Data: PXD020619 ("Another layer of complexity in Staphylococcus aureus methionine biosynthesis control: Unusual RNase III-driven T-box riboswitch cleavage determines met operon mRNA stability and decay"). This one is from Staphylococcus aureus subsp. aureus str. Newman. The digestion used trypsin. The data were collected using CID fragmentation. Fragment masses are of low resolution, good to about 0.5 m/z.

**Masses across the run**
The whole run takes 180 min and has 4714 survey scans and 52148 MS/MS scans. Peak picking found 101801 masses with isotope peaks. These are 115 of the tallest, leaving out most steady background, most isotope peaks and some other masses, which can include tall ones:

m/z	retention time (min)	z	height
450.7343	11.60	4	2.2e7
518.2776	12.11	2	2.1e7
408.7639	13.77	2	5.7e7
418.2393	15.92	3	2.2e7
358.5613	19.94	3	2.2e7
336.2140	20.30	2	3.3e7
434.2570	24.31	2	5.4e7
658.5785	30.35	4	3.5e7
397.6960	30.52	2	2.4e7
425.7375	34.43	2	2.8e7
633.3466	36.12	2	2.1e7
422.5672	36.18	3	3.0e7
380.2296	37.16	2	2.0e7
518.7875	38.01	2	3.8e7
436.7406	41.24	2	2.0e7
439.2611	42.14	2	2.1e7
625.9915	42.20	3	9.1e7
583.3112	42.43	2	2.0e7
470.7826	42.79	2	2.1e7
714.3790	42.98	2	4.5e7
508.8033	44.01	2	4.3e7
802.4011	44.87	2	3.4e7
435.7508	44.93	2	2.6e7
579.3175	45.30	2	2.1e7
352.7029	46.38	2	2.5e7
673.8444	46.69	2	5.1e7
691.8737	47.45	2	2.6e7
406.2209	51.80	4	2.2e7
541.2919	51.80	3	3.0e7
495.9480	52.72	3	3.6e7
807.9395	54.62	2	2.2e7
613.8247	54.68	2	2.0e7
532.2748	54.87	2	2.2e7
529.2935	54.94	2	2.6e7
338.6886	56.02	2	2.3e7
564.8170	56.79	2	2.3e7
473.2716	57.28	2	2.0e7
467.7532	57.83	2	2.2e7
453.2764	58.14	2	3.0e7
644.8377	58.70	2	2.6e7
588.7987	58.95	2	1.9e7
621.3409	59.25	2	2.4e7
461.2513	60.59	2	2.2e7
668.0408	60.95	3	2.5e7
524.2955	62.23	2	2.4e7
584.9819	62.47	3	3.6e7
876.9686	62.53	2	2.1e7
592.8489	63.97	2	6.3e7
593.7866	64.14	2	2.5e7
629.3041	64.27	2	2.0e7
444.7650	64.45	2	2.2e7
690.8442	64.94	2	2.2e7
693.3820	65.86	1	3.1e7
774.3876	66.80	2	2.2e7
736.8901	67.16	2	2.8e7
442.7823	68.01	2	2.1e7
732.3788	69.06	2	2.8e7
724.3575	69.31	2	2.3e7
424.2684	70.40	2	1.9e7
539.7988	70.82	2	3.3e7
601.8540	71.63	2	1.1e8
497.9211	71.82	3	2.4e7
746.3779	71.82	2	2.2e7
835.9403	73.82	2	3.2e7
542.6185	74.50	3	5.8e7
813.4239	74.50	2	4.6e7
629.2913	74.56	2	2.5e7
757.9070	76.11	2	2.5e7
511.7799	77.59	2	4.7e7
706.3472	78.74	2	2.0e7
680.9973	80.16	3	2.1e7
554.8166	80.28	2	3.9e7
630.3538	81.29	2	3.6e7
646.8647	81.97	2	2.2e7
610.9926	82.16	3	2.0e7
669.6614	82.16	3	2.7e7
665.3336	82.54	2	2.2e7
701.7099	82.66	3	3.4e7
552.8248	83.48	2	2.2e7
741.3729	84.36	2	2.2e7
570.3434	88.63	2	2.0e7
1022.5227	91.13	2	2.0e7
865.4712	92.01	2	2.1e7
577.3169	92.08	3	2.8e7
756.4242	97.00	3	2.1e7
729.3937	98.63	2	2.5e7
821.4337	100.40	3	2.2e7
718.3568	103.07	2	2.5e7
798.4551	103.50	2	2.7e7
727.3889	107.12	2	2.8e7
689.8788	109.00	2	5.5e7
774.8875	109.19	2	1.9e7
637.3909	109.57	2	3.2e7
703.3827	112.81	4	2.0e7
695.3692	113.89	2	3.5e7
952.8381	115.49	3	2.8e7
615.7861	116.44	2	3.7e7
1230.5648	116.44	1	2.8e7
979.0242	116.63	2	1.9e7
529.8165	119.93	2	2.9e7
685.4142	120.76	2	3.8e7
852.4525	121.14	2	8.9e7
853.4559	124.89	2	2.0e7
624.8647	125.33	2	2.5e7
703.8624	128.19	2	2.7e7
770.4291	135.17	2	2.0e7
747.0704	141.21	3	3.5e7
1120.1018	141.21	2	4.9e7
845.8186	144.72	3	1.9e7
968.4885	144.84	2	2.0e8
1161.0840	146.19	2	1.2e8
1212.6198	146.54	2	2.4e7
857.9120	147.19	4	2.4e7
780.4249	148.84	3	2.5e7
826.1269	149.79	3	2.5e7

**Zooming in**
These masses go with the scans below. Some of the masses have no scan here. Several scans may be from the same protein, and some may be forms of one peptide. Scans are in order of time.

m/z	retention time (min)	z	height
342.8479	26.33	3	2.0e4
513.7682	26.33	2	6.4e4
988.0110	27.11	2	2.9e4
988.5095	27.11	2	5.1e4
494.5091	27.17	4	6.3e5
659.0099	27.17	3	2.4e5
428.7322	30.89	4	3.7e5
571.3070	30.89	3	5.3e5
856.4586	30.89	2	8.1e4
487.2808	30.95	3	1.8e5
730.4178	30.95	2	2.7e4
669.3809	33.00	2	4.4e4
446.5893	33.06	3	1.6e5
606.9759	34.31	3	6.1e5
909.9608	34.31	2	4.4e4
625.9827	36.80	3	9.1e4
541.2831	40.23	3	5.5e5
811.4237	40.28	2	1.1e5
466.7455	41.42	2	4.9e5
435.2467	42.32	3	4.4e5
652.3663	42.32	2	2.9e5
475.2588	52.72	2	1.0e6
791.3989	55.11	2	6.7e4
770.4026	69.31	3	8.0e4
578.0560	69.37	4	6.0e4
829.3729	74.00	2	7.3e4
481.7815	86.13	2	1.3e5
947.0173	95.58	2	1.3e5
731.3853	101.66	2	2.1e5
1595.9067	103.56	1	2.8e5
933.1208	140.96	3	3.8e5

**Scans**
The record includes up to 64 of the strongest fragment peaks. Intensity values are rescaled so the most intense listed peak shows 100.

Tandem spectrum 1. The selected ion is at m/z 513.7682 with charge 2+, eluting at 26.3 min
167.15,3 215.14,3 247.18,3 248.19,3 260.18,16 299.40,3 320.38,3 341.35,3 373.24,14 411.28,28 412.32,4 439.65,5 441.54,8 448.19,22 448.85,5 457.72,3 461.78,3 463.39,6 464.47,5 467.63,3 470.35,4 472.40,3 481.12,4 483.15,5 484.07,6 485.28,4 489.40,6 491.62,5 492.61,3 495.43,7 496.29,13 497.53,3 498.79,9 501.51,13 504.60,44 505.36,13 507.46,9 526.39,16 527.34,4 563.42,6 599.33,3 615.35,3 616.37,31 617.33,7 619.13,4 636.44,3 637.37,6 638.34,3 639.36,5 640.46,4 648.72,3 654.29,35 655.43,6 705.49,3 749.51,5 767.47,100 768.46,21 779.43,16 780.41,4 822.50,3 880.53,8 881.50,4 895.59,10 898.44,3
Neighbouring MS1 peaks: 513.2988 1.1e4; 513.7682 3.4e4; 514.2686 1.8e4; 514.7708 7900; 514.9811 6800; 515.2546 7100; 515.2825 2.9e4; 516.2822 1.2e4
Ranking:
1. MKIQDYTK | 99%
Protein: Probable DNA-directed RNA polymerase subunit delta (rpoE, A6QIX2)
Ions assigned: 248.19 = y2+ | 260.18 = b2+ | 373.24 = b3+ | 411.28 = y3+ | 412.32 = y3+ isotope | 448.19 = y7++ | 501.51 = b4+ | 504.60 = p-H2O++ | 526.39 = y4+ | 527.34 = y4+ isotope | 599.33 = b5-NH3+ | 616.37 = b5+ | 617.33 = b5+ isotope | 636.44 = y5-H2O+ | 637.37 = y5-NH3+ | 654.29 = y5+ | 655.43 = y5+ isotope | 749.51 = y6-H2O+ | 767.47 = y6+ | 768.46 = y6+ isotope | 779.43 = b6+ | 780.41 = b6+ isotope | 880.53 = b7+ | 881.50 = b7+ isotope | 895.59 = y7+

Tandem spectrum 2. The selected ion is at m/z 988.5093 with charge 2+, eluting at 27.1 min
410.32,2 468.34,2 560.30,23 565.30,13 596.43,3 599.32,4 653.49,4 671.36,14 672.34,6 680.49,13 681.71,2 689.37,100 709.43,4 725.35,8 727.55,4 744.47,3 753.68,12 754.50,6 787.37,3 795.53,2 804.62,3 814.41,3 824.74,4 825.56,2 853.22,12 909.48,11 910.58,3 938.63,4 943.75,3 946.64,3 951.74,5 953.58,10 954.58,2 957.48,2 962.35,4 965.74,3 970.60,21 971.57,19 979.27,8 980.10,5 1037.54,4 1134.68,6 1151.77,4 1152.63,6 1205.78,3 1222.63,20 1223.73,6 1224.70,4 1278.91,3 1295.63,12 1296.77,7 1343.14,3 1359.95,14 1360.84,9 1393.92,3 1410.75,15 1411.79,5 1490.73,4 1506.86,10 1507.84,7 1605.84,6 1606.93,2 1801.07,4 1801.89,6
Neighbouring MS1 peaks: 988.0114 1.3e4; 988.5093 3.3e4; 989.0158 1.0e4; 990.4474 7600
Ranking:
1. GNVVVFHANKNDDYVKR with an M+1 precursor | 50%
2. GN(+0.98)VVVFHANKNDDYVKR | 30%
3. GNVVVFHAN(+0.98)KNDDYVKR | 10%
Deamidation and a 13C precursor both add about 1 Da.
Protein: Signal peptidase IB (spsB, P0A070)
Ions assigned under the best match: 565.30 = y4+ | 599.32 = b6-NH3+ | 671.36 = y11-H2O++ | 680.49 = y5+ | 725.35 = a7+ | 753.68 = b7+ or y12++ | 795.53 = y6+ | 853.22 = y14++ | 909.48 = y7+ | 938.63 = b9+ | 979.27 = p-H2O++ | 1037.54 = y8+ | 1134.68 = y9-NH3+ | 1151.77 = y9+ | 1152.63 = a11+ | 1205.78 = y10-NH3+ | 1222.63 = y10+ | 1223.73 = y10+ isotope | 1295.63 = b12+ | 1296.77 = b12+ isotope | 1359.95 = y11+ | 1360.84 = y11+ isotope | 1410.75 = b13+ | 1411.79 = b13+ isotope | 1506.86 = y12+ | 1507.84 = y12+ isotope | 1605.84 = y13+ | 1606.93 = y13+ isotope | 1801.07 = b16+

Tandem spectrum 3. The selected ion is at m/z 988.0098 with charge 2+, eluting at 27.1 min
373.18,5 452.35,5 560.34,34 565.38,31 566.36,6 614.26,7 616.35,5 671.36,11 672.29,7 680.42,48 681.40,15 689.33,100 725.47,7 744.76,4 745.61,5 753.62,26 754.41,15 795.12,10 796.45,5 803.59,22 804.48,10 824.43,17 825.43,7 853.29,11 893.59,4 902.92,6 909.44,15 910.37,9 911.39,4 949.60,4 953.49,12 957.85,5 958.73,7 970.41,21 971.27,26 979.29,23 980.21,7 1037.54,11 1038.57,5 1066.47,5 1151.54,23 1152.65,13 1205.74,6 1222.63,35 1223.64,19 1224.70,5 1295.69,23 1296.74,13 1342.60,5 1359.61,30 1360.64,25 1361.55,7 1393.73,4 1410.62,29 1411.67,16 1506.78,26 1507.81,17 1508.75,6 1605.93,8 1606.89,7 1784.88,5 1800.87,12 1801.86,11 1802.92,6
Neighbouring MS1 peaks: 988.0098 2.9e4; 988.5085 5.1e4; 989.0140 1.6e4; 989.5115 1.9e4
Ranking:
1. GNVVVFHANKNDDYVKR | 99%
Protein: Signal peptidase IB (spsB, P0A070)
Ions assigned: 452.35 = b5-NH3+ | 565.38 = y4+ | 566.36 = y4+ isotope | 616.35 = b6+ | 671.36 = y11-H2O++ | 680.42 = y5+ | 681.40 = y5+ isotope | 725.47 = a7+ | 796.45 = a8+ | 803.59 = y13++ | 824.43 = b8+ | 825.43 = b8+ isotope | 853.29 = y14++ | 893.59 = y15-H2O++ | 909.44 = y7+ | 910.37 = y7+ isotope | 979.29 = p-H2O++ | 1037.54 = y8+ | 1066.47 = b10+ | 1151.54 = y9+ | 1152.65 = y9+ isotope | 1205.74 = y10-NH3+ | 1222.63 = y10+ | 1223.64 = y10+ isotope | 1295.69 = b12+ | 1296.74 = b12+ isotope | 1342.60 = y11-NH3+ | 1359.61 = y11+ | 1360.64 = y11+ isotope | 1393.73 = b13-NH3+ | 1410.62 = b13+ | 1411.67 = b13+ isotope | 1506.78 = y12+ | 1507.81 = y12+ isotope | 1605.93 = y13+ | 1606.89 = y13+ isotope | 1800.87 = b16+ | 1801.86 = b16+ isotope

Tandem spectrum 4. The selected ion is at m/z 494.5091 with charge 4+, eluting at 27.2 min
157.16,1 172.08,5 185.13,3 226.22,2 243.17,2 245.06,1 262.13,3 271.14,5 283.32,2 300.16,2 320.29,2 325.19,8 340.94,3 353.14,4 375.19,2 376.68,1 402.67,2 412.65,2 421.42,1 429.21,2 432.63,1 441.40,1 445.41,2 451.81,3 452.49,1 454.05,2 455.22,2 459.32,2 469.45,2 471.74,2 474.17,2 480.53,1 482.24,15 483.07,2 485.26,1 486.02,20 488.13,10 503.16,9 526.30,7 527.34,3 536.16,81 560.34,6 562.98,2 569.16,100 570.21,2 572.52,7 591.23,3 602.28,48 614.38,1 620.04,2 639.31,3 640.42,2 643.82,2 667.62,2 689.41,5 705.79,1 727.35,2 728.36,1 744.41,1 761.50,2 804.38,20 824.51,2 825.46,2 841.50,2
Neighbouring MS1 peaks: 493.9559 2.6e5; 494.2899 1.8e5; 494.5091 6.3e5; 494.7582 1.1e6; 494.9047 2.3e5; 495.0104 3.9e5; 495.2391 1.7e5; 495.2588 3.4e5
Ranking:
1. GNVVVFHANKNDDYVKR | 99%
Protein: Signal peptidase IB (spsB, P0A070)
Ions assigned: 172.08 = b2+ | 271.14 = b3+ | 353.14 = b4-NH3+ | 469.45 = b5+ | 503.16 = y12+++ | 536.16 = y13+++ | 569.16 = y14+++ | 602.28 = y15+++

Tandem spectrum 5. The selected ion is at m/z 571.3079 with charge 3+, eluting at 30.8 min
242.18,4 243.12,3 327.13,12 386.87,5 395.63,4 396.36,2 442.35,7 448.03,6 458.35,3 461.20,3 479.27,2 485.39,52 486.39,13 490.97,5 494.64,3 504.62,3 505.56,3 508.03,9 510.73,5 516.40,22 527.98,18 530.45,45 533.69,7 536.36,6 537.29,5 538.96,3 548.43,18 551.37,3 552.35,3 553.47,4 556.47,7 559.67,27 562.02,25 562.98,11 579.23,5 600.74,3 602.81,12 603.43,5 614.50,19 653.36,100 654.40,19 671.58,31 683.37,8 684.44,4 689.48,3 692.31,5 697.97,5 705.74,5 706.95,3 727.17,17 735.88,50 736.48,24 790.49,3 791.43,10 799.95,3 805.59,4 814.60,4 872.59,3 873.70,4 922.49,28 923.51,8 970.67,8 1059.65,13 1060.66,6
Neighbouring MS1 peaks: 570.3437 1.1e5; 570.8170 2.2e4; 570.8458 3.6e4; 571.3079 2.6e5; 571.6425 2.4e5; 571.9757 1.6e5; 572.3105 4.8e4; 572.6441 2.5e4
Ranking:
1. LQEHAIVMHPAPVNR | 99%
Protein: Aspartate carbamoyltransferase catalytic subunit (pyrB, A6QGA1)
Ions assigned: 242.18 = b2+ | 327.13 = y6++ | 461.20 = y8++ | 485.39 = y4+ | 486.39 = y4+ isotope | 510.73 = y9++ | 530.45 = b9++ | 556.47 = y5+ | 579.23 = b5+ | 602.81 = y11++ | 614.50 = b11++ | 653.36 = y6+ | 654.40 = y6+ isotope | 671.58 = y12++ | 692.31 = b6+ | 727.17 = y13-H2O++ | 735.88 = y13++ | 790.49 = y7+ | 791.43 = b7+ | 799.95 = y14++ | 922.49 = b8+ | 923.51 = b8+ isotope | 1059.65 = b9+ | 1060.66 = b9+ isotope

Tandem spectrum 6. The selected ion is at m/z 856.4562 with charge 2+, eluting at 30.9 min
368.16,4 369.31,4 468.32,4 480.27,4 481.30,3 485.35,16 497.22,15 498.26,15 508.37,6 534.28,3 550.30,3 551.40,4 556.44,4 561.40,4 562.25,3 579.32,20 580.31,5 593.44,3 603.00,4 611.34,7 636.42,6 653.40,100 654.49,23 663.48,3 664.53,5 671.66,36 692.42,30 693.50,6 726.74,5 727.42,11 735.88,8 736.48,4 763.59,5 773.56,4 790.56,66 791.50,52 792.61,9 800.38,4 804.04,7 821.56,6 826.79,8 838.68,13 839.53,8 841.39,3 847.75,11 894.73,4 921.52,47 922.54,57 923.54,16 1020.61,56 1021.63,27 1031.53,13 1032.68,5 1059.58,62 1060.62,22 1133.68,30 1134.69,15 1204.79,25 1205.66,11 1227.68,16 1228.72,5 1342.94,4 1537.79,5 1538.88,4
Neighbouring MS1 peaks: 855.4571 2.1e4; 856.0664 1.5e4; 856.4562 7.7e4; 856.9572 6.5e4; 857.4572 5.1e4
The same neutral mass as scan 5, in a different charge state and at about the same time. Shared peaks include that scan's b9+, y4+, y5+, y6+, y7+, y11++, y12++ and y13++.
Ranking:
1. LQEHAIVMHPAPVNR | 99%
Protein: Aspartate carbamoyltransferase catalytic subunit (pyrB, A6QGA1)
Ions assigned: 468.32 = y4-NH3+ | 480.27 = a4+ | 485.35 = y4+ | 508.37 = b4+ | 551.40 = a5+ | 556.44 = y5+ | 561.40 = b5-H2O+ | 579.32 = b5+ | 580.31 = b5+ isotope | 603.00 = y11++ | 636.42 = y6-NH3+ | 653.40 = y6+ | 654.49 = y6+ isotope | 664.53 = a6+ | 671.66 = y12++ | 692.42 = b6+ | 693.50 = b6+ isotope | 735.88 = y13++ | 763.59 = a7+ | 790.56 = y7+ | 847.75 = p-H2O++ | 921.52 = y8+ | 922.54 = b8+ | 923.54 = b8+ isotope | 1020.61 = y9+ | 1021.63 = y9+ isotope | 1031.53 = a9+ | 1059.58 = b9+ | 1060.62 = b9+ isotope | 1133.68 = y10+ | 1134.69 = y10+ isotope | 1204.79 = y11+ | 1205.66 = y11+ isotope | 1227.68 = b11+ | 1228.72 = b11+ isotope | 1537.79 = b14+ | 1538.88 = b14+ isotope

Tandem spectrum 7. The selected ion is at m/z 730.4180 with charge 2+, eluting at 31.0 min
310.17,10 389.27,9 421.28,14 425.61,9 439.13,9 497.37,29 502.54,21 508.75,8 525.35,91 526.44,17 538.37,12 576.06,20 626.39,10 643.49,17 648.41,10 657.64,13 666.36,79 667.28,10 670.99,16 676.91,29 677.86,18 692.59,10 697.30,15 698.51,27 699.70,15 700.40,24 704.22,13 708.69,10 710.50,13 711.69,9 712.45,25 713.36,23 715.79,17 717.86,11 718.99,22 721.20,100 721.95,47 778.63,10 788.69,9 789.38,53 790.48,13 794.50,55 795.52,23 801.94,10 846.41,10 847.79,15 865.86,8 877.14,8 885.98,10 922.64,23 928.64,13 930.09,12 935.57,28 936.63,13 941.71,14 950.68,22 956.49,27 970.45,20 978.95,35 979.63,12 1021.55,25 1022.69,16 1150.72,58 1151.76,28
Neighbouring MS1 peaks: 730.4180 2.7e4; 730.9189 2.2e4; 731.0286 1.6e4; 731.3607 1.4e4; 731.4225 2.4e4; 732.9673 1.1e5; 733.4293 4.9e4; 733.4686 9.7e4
Ranking:
1. RVIGVPGDKVEYK | 99%
Protein: Signal peptidase IB (spsB, P0A070)
Ions assigned: 310.17 = y2+ | 421.28 = y3-H2O+ | 439.13 = y3+ | 497.37 = a5+ | 525.35 = b5+ | 526.44 = b5+ isotope | 538.37 = y4+ | 666.36 = y5+ | 667.28 = y5+ isotope | 721.20 = p-H2O++ | 794.50 = b8+ | 795.52 = b8+ isotope | 922.64 = b9+ | 935.57 = y8+ | 936.63 = y8+ isotope | 1150.72 = b11+ | 1151.76 = b11+ isotope

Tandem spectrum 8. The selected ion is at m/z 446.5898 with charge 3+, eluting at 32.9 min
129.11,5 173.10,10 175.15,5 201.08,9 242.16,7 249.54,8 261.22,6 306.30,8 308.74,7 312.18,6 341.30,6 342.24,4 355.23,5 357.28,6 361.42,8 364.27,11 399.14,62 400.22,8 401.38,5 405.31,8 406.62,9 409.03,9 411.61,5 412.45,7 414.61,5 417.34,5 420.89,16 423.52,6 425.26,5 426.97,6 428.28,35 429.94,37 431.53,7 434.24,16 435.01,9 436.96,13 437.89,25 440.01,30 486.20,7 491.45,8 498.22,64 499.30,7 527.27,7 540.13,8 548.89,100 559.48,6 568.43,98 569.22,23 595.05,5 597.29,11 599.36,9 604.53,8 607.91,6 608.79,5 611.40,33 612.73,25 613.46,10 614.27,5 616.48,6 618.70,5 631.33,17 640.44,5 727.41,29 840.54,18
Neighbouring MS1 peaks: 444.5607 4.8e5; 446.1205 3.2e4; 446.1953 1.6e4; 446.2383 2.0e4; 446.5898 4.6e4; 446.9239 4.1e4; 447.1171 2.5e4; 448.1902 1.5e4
Ranking:
1. LKDELQIVSHR | 99%
Protein: Glycerophosphoryl diester phosphodiesterase (NWMN_1614, A0A0H3KH17)
Ions assigned: 175.15 = y1+ | 242.16 = b2+ | 306.30 = y5++ | 312.18 = y2+ | 357.28 = b3+ | 361.42 = y6-H2O++ | 364.27 = b6++ | 399.14 = y3+ | 400.22 = y3+ isotope | 409.03 = y10+++ | 420.89 = b7++ | 426.97 = y7++ | 486.20 = b4+ | 491.45 = y8++ | 498.22 = y4+ | 499.30 = y4+ isotope | 548.89 = y9++ | 599.36 = b5+ | 611.40 = y5+ | 612.73 = y10++ | 727.41 = b6+ | 840.54 = b7+

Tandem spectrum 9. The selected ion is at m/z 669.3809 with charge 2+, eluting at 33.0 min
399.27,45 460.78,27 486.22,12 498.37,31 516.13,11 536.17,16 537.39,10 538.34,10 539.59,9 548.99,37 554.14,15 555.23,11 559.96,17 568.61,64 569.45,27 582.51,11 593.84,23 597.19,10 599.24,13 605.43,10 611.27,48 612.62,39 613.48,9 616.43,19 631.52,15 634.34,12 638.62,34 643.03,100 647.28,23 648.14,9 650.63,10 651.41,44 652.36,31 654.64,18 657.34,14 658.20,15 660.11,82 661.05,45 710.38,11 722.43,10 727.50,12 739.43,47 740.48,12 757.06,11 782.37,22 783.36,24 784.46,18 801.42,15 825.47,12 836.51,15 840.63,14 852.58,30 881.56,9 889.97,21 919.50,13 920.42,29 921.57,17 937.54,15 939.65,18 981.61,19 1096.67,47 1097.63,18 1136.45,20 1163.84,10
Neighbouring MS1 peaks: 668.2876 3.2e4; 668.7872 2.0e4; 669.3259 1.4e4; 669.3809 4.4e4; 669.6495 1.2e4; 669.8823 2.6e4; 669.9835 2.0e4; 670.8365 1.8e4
Same neutral mass as scan 8, at another charge and at about the same time. The peaks in common include scan 8's b4+, b6+, b7+, y3+, y4+, y5+ and y9++.
Ranking:
1. LKDELQIVSHR | 99%
Protein: Glycerophosphoryl diester phosphodiesterase (NWMN_1614, A0A0H3KH17)
Ions assigned: 399.27 = y3+ | 486.22 = b4+ | 498.37 = y4+ | 548.99 = y9++ | 611.27 = y5+ | 660.11 = p-H2O++ | 710.38 = b6-NH3+ | 722.43 = y6-NH3+ | 727.50 = b6+ | 739.43 = y6+ | 740.48 = y6+ isotope | 840.63 = b7+ | 852.58 = y7+ | 939.65 = b8+ | 981.61 = y8+ | 1096.67 = y9+ | 1097.63 = y9+ isotope | 1163.84 = b10+

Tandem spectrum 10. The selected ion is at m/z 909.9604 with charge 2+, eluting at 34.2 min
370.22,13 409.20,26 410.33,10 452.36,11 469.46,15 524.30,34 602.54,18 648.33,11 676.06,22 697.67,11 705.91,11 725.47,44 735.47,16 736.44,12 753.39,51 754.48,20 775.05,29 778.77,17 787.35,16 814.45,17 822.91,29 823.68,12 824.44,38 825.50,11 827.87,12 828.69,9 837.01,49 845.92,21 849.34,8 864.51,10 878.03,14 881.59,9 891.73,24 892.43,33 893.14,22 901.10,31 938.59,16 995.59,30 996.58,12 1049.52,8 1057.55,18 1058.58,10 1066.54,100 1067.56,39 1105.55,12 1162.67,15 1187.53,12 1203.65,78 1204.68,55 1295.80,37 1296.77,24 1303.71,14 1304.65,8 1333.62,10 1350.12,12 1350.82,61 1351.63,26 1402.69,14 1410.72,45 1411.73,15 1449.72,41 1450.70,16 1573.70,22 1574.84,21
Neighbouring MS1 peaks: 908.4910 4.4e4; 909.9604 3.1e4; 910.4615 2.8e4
Relative to scan 3, this peptide measures about 156.10 Da lighter. Recurring here: that scan's b8+, b12+ and b13+. Shifted by that mass: scan 3's y4+ to 409.20 (y3+ here), y5+ to 524.30 (y4+ here), y9+ to 995.59 (y8+ here), y10+ to 1066.54 (y9+ here), y11+ to 1203.65 (y10+ here).
Ranking:
1. GNVVVFHANKNDDYVK | 99%
Protein: Signal peptidase IB (spsB, P0A070)
Ions assigned: 370.22 = b4+ | 409.20 = y3+ | 410.33 = y3+ isotope | 452.36 = b5-NH3+ | 524.30 = y4+ | 602.54 = y10++ | 648.33 = b12++ | 676.06 = y11++ | 705.91 = b13++ | 725.47 = y12++ or a7+ | 735.47 = b7-H2O+ | 753.39 = y6+ or b7+ | 775.05 = y13++ | 787.35 = b14++ | 824.44 = b8+ | 825.50 = b8+ isotope | 837.01 = b15++ | 864.51 = y7-NH3+ | 881.59 = y7+ or y15++ | 901.10 = p-H2O++ | 938.59 = b9+ | 995.59 = y8+ | 996.58 = y8+ isotope | 1066.54 = y9+ | 1067.56 = y9+ isotope | 1162.67 = b11-H2O+ | 1203.65 = y10+ | 1204.68 = y10+ isotope | 1295.80 = b12+ | 1296.77 = b12+ isotope | 1333.62 = y11-NH3+ | 1350.82 = y11+ | 1351.63 = y11+ isotope | 1410.72 = b13+ | 1411.73 = b13+ isotope | 1449.72 = y12+ | 1450.70 = y12+ isotope | 1573.70 = b14+ | 1574.84 = b14+ isotope

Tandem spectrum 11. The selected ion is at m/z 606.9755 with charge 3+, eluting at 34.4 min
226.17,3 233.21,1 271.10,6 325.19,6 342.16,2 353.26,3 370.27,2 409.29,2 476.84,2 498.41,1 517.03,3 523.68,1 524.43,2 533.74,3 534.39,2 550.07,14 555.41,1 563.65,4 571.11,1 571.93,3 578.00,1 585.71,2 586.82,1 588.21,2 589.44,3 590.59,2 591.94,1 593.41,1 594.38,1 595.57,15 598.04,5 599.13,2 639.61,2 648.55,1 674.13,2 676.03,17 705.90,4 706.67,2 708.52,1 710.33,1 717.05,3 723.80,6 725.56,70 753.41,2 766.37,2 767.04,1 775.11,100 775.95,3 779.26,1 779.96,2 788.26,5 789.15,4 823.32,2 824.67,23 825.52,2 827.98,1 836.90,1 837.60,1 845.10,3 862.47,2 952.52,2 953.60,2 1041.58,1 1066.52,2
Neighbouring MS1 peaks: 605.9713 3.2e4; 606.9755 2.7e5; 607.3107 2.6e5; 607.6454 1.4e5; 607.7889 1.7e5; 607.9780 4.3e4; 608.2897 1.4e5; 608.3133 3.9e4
The same neutral mass as scan 10, in a different charge state and at about the same time. The peaks in common include that scan's b13++, y3+, y11++ and y13++.
Ranking:
1. GNVVVFHANKNDDYVK | 99%
Protein: Signal peptidase IB (spsB, P0A070)
Ions assigned: 271.10 = b3+ | 353.26 = b4-NH3+ | 409.29 = y3+ | 550.07 = y14+++ | 676.03 = y11++ | 705.90 = b13++ | 725.56 = y12++ | 775.11 = y13++ | 824.67 = y14++

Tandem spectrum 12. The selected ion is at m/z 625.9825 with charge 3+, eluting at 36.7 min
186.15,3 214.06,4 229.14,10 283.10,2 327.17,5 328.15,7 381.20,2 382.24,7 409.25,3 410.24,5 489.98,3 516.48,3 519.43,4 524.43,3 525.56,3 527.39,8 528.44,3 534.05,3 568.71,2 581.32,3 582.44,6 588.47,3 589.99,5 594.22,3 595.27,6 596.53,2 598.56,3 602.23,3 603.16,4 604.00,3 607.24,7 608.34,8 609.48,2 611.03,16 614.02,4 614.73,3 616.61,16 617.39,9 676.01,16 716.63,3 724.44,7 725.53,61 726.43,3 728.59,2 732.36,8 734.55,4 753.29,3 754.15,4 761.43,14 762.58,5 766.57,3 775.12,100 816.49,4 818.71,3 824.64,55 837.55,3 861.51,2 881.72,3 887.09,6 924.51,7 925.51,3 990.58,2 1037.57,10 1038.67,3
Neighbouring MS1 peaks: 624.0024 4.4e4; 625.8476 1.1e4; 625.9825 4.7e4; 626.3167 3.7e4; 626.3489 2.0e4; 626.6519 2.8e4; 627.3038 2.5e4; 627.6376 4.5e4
Compared with scan 10, the neutral mass is about 57.02 Da heavier. Recurring here: that scan's y11++ and y13++. Moved by the same mass, divided by the ion's charge: scan 10's b13++ to 734.55.
Ranking:
1. (+57.02)-GNVVVFHANKNDDYVK | 65%
Protein: Signal peptidase IB (spsB, P0A070), if the peptide is right
Ions assigned: 229.14 = b2+ | 328.15 = b3+ | 410.24 = b4-NH3+ | 676.01 = y11++ | 725.53 = y12++ | 734.55 = b13++ | 753.29 = y6+ | 775.12 = y13++ | 824.64 = y14++

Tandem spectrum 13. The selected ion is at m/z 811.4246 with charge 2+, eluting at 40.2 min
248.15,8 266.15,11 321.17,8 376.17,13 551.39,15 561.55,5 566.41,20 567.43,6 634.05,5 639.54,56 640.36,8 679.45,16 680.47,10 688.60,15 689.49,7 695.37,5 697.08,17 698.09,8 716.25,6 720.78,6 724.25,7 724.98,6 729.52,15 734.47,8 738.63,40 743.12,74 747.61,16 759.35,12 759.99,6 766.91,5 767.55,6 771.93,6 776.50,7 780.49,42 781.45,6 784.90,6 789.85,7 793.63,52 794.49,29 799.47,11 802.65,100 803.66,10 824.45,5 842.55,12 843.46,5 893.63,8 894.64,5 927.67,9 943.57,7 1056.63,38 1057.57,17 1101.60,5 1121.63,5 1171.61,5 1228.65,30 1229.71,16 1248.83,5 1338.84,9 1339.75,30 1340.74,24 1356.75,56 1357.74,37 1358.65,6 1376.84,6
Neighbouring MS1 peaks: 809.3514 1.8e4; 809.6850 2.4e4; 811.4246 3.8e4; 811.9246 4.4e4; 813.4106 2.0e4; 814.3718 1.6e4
Ranking:
1. HKQGDYITGTFQVK | 99%
Protein: Signal peptidase IB (spsB, P0A070)
Ions assigned: 248.15 = b2-H2O+ | 266.15 = b2+ | 376.17 = b3-H2O+ | 551.39 = b10++ | 566.41 = b5+ | 567.43 = b5+ isotope | 679.45 = y6+ | 729.52 = b6+ | 738.63 = b13++ | 743.12 = y13++ | 780.49 = y7+ | 781.45 = y7+ isotope | 802.65 = p-H2O++ | 824.45 = b7-H2O+ | 842.55 = b7+ | 843.46 = b7+ isotope | 893.63 = y8+ | 894.64 = y8+ isotope | 943.57 = b8+ | 1056.63 = y9+ | 1057.57 = y9+ isotope | 1101.60 = b10+ | 1171.61 = y10+ | 1228.65 = y11+ | 1229.71 = y11+ isotope | 1248.83 = b11+ | 1339.75 = y12-NH3+ | 1340.74 = y12-NH3+ isotope | 1356.75 = y12+ | 1357.74 = y12+ isotope | 1376.84 = b12+

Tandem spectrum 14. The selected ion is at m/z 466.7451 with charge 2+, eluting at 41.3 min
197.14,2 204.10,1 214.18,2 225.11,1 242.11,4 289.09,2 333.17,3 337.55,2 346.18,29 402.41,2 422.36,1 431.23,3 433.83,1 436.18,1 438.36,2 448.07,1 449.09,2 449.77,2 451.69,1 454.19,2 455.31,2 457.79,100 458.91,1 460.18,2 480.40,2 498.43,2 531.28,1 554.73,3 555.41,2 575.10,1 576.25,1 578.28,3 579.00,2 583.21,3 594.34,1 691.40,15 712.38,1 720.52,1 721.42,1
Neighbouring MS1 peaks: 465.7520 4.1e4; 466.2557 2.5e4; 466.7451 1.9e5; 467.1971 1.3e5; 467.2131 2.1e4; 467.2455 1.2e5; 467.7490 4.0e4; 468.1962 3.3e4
Ranking:
1. QLPNFEGK | 95%
Protein: Aspartate carbamoyltransferase catalytic subunit (pyrB, A6QGA1)
Ions assigned: 214.18 = a2+ | 242.11 = b2+ | 333.17 = y3+ | 346.18 = y6++ | 457.79 = p-H2O++ | 583.21 = b5-NH3+ | 691.40 = y6+

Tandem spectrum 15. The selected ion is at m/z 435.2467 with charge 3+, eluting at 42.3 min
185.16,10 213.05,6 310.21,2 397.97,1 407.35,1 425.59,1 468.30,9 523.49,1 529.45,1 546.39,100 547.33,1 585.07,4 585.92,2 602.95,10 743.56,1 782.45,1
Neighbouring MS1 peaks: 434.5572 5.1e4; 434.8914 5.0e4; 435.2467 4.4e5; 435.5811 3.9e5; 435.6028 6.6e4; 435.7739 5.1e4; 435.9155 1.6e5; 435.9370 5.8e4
Ranking:
1. VIGVPGDKVEYK | 90%
Protein: Signal peptidase IB (spsB, P0A070)
Ions assigned: 185.16 = a2+ | 213.05 = b2+ | 468.30 = y8++ | 546.39 = y10++ | 602.95 = y11++

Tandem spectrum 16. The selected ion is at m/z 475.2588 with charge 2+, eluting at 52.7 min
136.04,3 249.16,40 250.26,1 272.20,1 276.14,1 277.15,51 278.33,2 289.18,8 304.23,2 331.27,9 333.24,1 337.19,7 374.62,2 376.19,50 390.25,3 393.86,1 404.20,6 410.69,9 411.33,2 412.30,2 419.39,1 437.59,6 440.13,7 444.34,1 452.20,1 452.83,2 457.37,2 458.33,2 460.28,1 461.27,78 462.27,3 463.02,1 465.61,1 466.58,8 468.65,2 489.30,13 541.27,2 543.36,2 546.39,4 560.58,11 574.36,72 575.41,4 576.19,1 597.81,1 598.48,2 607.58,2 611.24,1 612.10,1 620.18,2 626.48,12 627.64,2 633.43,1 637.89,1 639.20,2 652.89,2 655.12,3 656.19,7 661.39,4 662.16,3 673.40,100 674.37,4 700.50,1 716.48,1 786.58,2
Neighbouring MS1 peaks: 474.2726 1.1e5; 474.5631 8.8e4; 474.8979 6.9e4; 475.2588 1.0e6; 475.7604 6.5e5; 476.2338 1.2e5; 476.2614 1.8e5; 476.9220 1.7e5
Ranking:
1. YLVLGDNR | 99%
Protein: Signal peptidase IB (spsB, P0A070)
Ions assigned: 249.16 = a2+ | 277.15 = b2+ | 289.18 = y2+ | 337.19 = y6++ | 376.19 = b3+ | 404.20 = y3+ | 461.27 = y4+ | 462.27 = y4+ isotope | 489.30 = b4+ | 546.39 = b5+ | 574.36 = y5+ | 575.41 = y5+ isotope | 661.39 = b6+ | 673.40 = y6+ | 674.37 = y6+ isotope | 786.58 = y7+

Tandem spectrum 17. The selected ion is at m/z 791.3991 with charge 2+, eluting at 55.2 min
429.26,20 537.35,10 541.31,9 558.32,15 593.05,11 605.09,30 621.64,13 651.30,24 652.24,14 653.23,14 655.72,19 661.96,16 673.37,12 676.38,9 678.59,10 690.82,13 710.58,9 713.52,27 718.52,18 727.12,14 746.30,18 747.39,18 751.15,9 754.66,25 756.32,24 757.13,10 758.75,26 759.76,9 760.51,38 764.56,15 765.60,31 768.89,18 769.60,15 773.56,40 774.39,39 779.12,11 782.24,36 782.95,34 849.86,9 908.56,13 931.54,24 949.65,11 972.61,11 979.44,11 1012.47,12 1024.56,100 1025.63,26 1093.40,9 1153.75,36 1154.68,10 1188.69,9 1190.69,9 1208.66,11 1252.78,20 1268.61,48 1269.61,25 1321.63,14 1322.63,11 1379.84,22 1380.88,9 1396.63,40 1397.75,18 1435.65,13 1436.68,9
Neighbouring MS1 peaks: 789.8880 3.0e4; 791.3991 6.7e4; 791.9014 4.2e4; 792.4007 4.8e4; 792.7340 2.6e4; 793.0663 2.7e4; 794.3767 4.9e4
Ranking:
1. (+57.02)-KQDEPYLNYNLK | 50%
2. K(+57.02)QDEPYLNYNLK | 25%
These differ only in where the modification sits.
Protein: Signal peptidase IB (spsB, P0A070), if the peptide is right
Ions assigned under the best match: 429.26 = b3+ | 537.35 = y4+ | 541.31 = b4-NH3+ | 558.32 = b4+ | 651.30 = y5+ | 764.56 = y6+ | 782.24 = p-H2O++ | 931.54 = b7+ | 1024.56 = y8+ | 1025.63 = y8+ isotope | 1153.75 = y9+ | 1154.68 = y9+ isotope | 1190.69 = b9-H2O+ | 1208.66 = b9+ | 1268.61 = y10+ | 1269.61 = y10+ isotope | 1396.63 = y11+ | 1397.75 = y11+ isotope | 1435.65 = b11+ | 1436.68 = b11+ isotope

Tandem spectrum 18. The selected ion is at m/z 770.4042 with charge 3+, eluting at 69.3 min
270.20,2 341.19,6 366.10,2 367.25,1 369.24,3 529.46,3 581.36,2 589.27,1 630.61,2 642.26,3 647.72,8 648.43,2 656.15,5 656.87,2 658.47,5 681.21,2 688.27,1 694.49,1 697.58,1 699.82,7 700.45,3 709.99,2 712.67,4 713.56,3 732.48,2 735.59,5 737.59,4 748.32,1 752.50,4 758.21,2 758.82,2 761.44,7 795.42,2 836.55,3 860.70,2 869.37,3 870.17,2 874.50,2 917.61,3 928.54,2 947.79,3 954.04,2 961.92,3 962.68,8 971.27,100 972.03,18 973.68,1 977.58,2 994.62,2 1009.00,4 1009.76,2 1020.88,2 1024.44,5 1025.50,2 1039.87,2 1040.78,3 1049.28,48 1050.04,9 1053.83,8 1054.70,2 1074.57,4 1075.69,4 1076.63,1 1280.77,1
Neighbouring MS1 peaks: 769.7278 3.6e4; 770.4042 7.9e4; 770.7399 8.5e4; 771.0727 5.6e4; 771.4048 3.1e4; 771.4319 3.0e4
Ranking:
1. VIGVPGDKVEYKDDTLYVNGK | 90%
Protein: Signal peptidase IB (spsB, P0A070) (or a close relative)
Ions assigned: 369.24 = b4+ | 658.47 = y11++ | 836.55 = y14++ | 971.27 = y17++ | 977.58 = b10-NH3+ | 1024.44 = y9+ | 1025.50 = y9+ isotope | 1049.28 = y19++ | 1053.83 = b19++

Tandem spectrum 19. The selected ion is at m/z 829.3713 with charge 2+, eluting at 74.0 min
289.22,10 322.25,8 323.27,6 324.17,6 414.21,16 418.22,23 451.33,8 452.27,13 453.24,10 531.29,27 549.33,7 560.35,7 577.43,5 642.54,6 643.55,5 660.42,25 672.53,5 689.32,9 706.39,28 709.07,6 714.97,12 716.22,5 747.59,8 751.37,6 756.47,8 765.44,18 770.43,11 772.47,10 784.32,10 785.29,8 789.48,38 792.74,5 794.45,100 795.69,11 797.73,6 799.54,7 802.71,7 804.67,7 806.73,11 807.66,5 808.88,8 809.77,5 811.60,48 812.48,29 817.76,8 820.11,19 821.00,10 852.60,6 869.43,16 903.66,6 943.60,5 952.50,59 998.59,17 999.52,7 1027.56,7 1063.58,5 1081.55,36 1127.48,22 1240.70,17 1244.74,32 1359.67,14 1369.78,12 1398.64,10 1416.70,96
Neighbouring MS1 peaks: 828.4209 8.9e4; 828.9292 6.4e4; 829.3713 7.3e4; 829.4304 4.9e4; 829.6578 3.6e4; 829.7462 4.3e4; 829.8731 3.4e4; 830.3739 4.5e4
Ranking:
1. (+57.02)-ALGDYEYEEIENR | 85%
Protein: Probable DNA-directed RNA polymerase subunit delta (rpoE, A6QIX2)
Ions assigned: 289.22 = y2+ | 414.21 = b4+ | 418.22 = y3+ | 531.29 = y4+ | 549.33 = a5+ | 560.35 = b5-NH3+ | 577.43 = b5+ | 642.54 = y5-H2O+ | 660.42 = y5+ | 706.39 = b6+ | 709.07 = y11++ | 756.47 = y12-H2O++ | 765.44 = y12++ | 772.47 = y6-NH3+ | 789.48 = y6+ | 869.43 = b7+ | 952.50 = y7+ | 998.59 = b8+ | 999.52 = b8+ isotope | 1063.58 = y8-H2O+ | 1081.55 = y8+ | 1127.48 = b9+ | 1240.70 = b10+ | 1244.74 = y9+ | 1359.67 = y10+ | 1369.78 = b11+ | 1398.64 = y11-H2O+ | 1416.70 = y11+

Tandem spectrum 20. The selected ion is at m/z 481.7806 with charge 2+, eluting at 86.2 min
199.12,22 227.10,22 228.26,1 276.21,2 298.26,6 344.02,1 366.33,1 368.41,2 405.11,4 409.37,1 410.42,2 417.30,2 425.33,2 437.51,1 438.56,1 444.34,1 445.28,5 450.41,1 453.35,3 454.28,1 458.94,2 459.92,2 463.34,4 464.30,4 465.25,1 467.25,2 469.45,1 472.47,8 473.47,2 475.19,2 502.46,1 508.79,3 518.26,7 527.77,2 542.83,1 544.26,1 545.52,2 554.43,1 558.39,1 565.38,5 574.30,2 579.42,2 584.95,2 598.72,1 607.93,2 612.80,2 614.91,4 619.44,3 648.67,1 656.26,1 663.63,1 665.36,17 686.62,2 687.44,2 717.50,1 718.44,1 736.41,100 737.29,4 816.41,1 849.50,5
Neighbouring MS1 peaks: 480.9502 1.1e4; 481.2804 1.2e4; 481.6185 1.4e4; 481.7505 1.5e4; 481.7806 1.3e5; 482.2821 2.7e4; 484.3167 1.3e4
Ranking:
1. LLAFLEEK | 99%
Protein: Glycerophosphoryl diester phosphodiesterase (NWMN_1614, A0A0H3KH17)
Ions assigned: 199.12 = a2+ | 227.10 = b2+ | 276.21 = y2+ | 298.26 = b3+ | 405.11 = y3+ | 445.28 = b4+ | 518.26 = y4+ | 665.36 = y5+ | 687.44 = b6+ | 736.41 = y6+ | 737.29 = y6+ isotope | 849.50 = y7+

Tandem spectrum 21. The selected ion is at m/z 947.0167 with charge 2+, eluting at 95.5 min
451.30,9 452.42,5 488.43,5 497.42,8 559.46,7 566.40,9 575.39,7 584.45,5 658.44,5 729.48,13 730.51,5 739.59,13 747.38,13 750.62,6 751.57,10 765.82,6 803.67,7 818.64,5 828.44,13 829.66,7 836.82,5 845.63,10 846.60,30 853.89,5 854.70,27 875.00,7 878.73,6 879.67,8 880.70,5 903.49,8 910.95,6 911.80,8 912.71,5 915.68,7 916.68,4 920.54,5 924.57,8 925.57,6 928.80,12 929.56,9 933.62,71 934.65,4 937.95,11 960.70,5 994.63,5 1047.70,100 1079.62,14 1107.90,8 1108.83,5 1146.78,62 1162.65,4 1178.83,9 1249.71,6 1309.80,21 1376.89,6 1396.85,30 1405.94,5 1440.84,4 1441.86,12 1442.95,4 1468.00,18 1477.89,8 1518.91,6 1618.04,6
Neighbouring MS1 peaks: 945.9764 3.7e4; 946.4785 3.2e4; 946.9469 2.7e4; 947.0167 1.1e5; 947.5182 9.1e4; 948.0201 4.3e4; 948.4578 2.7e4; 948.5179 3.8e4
Ranking:
1. IAQIASYVNPNYALVTR | 99%
Protein: Glycerophosphoryl diester phosphodiesterase (NWMN_1614, A0A0H3KH17)
Ions assigned: 488.43 = y4+ | 497.42 = b5+ | 559.46 = y5+ | 566.40 = b6-H2O+ | 584.45 = b6+ | 729.48 = b7-H2O+ | 747.38 = b7+ | 828.44 = b8-H2O+ | 846.60 = b8+ | 915.68 = y8-H2O+ | 933.62 = y8+ | 934.65 = y8+ isotope | 937.95 = p-H2O++ | 960.70 = b9+ | 1047.70 = y9+ | 1146.78 = y10+ | 1309.80 = y11+ | 1396.85 = y12+ | 1405.94 = b13+ | 1468.00 = y13+ | 1518.91 = b14+ | 1618.04 = b15+

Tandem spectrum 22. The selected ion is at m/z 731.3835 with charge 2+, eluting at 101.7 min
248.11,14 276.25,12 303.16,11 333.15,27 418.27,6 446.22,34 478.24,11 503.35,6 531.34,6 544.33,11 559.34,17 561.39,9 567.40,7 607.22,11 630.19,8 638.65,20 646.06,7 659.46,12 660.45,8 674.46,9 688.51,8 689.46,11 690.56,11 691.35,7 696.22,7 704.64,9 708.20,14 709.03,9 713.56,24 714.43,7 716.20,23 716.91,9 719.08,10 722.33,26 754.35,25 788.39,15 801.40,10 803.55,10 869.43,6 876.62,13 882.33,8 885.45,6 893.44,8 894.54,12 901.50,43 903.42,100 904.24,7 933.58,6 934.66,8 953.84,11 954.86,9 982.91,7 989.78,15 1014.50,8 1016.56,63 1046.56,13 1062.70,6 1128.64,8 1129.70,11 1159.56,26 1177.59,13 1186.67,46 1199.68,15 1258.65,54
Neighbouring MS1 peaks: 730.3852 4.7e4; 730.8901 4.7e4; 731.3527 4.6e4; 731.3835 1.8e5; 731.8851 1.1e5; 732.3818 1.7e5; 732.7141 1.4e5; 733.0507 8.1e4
Ranking:
1. (+57.02)-AFGLIDEDQIVGK | 70%
Protein: Signal peptidase IB (spsB, P0A070), if the peptide is right
Ions assigned: 248.11 = a2+ | 276.25 = b2+ | 303.16 = y3+ | 333.15 = b3+ | 418.27 = a4+ | 446.22 = b4+ | 531.34 = a5+ | 544.33 = y5+ | 559.34 = b5+ | 659.46 = y6+ | 674.46 = b6+ | 722.33 = p-H2O++ | 788.39 = y7+ | 803.55 = b7+ | 885.45 = y8-H2O+ | 903.42 = y8+ | 904.24 = y8+ isotope | 1016.56 = y9+ | 1046.56 = b9+ | 1129.70 = y10+ | 1159.56 = b10+ | 1186.67 = y11+ | 1258.65 = b11+

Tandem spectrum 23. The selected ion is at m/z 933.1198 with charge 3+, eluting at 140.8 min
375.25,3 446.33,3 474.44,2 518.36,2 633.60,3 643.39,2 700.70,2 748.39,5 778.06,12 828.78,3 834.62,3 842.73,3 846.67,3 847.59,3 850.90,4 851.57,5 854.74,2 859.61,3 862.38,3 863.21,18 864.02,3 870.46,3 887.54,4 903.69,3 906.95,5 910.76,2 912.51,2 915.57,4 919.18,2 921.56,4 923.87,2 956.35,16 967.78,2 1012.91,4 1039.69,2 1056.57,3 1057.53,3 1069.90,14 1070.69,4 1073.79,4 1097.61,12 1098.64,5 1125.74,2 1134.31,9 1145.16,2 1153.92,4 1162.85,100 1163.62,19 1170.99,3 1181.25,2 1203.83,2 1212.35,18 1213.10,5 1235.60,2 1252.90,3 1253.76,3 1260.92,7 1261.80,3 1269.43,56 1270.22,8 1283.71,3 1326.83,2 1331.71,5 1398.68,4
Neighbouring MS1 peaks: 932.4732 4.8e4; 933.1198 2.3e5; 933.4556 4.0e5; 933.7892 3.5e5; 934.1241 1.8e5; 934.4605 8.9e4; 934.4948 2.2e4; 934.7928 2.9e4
Ranking:
1. FLNVGENLWGLRDWYSVDDIEEK | 99%
Protein: Probable DNA-directed RNA polymerase subunit delta (rpoE, A6QIX2)
Ions assigned: 375.25 = b3+ | 474.44 = b4+ | 518.36 = y4+ | 643.39 = b6-NH3+ | 748.39 = y6+ | 778.06 = y12++ | 834.62 = y13++ | 863.21 = y14++ | 870.46 = b8-NH3+ | 887.54 = b8+ | 956.35 = y15++ | 1056.57 = b9-NH3+ | 1069.90 = y17++ | 1097.61 = y9+ | 1098.64 = y9+ isotope | 1134.31 = y18++ | 1162.85 = y19++ | 1212.35 = y20++ | 1269.43 = y21++ | 1283.71 = y10+ | 1398.68 = y11+

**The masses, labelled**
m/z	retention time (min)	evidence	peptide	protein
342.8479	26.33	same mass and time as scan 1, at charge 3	MKIQDYTK	rpoE
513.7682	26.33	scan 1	MKIQDYTK	rpoE
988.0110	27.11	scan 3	GNVVVFHANKNDDYVKR	spsB
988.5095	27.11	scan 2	GNVVVFHANKNDDYVKR with an M+1 precursor (uncertain)	spsB
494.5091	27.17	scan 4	GNVVVFHANKNDDYVKR	spsB
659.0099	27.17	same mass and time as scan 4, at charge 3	GNVVVFHANKNDDYVKR	spsB
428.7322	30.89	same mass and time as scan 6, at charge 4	LQEHAIVMHPAPVNR	pyrB
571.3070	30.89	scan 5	LQEHAIVMHPAPVNR	pyrB
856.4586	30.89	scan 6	LQEHAIVMHPAPVNR	pyrB
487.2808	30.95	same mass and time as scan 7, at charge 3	RVIGVPGDKVEYK	spsB
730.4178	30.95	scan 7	RVIGVPGDKVEYK	spsB
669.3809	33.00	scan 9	LKDELQIVSHR	Glycerophosphoryl diester phosphodiesterase (A0A0H3KH17)
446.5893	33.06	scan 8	LKDELQIVSHR	Glycerophosphoryl diester phosphodiesterase (A0A0H3KH17)
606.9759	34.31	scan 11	GNVVVFHANKNDDYVK	spsB
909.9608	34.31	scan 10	GNVVVFHANKNDDYVK	spsB
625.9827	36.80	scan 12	(+57.02)-GNVVVFHANKNDDYVK (uncertain)	spsB, if the peptide is right
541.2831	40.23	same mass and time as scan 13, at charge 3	HKQGDYITGTFQVK	spsB
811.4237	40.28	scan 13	HKQGDYITGTFQVK	spsB
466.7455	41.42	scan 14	QLPNFEGK	pyrB
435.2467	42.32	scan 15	VIGVPGDKVEYK	spsB
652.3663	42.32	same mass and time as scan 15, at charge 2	VIGVPGDKVEYK	spsB
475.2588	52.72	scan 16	YLVLGDNR	spsB
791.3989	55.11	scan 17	(+57.02)-KQDEPYLNYNLK (only a guess)	spsB, if the peptide is right
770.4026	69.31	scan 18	VIGVPGDKVEYKDDTLYVNGK	spsB (or a close relative)
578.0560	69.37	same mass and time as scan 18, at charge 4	VIGVPGDKVEYKDDTLYVNGK	spsB (or a close relative)
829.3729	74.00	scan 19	(+57.02)-ALGDYEYEEIENR	rpoE
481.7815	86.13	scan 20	LLAFLEEK	Glycerophosphoryl diester phosphodiesterase (A0A0H3KH17)
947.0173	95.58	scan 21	IAQIASYVNPNYALVTR	Glycerophosphoryl diester phosphodiesterase (A0A0H3KH17)
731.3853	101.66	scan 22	(+57.02)-AFGLIDEDQIVGK (uncertain)	spsB, if the peptide is right
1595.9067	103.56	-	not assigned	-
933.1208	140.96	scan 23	FLNVGENLWGLRDWYSVDDIEEK	rpoE

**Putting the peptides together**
- Scans 1, 19 and 23: 3 peptides of Probable DNA-directed RNA polymerase subunit delta (rpoE, A6QIX2). These scans cover residues 1-8, 42-54 and 68-90 of its 176 residues.
- Scans 2, 3, 4, 7, 10, 11, 13, 15, 16 and 18: 7 peptides of Signal peptidase IB (spsB, P0A070). These scans cover residues 62-99, 112-125 and 142-149 of its 191 residues. 1 of the peptides could also come from a close relative. Scans 12, 17 and 22 may belong here too.
- Scans 5, 6 and 14: 2 peptides of Aspartate carbamoyltransferase catalytic subunit (pyrB, A6QGA1). These scans cover residues 31-38 and 243-257 of its 293 residues.
- Scans 8, 9, 20 and 21: 3 peptides of Glycerophosphoryl diester phosphodiesterase (NWMN_1614, A0A0H3KH17). These scans cover residues 6-16, 131-138 and 186-202 of its 247 residues.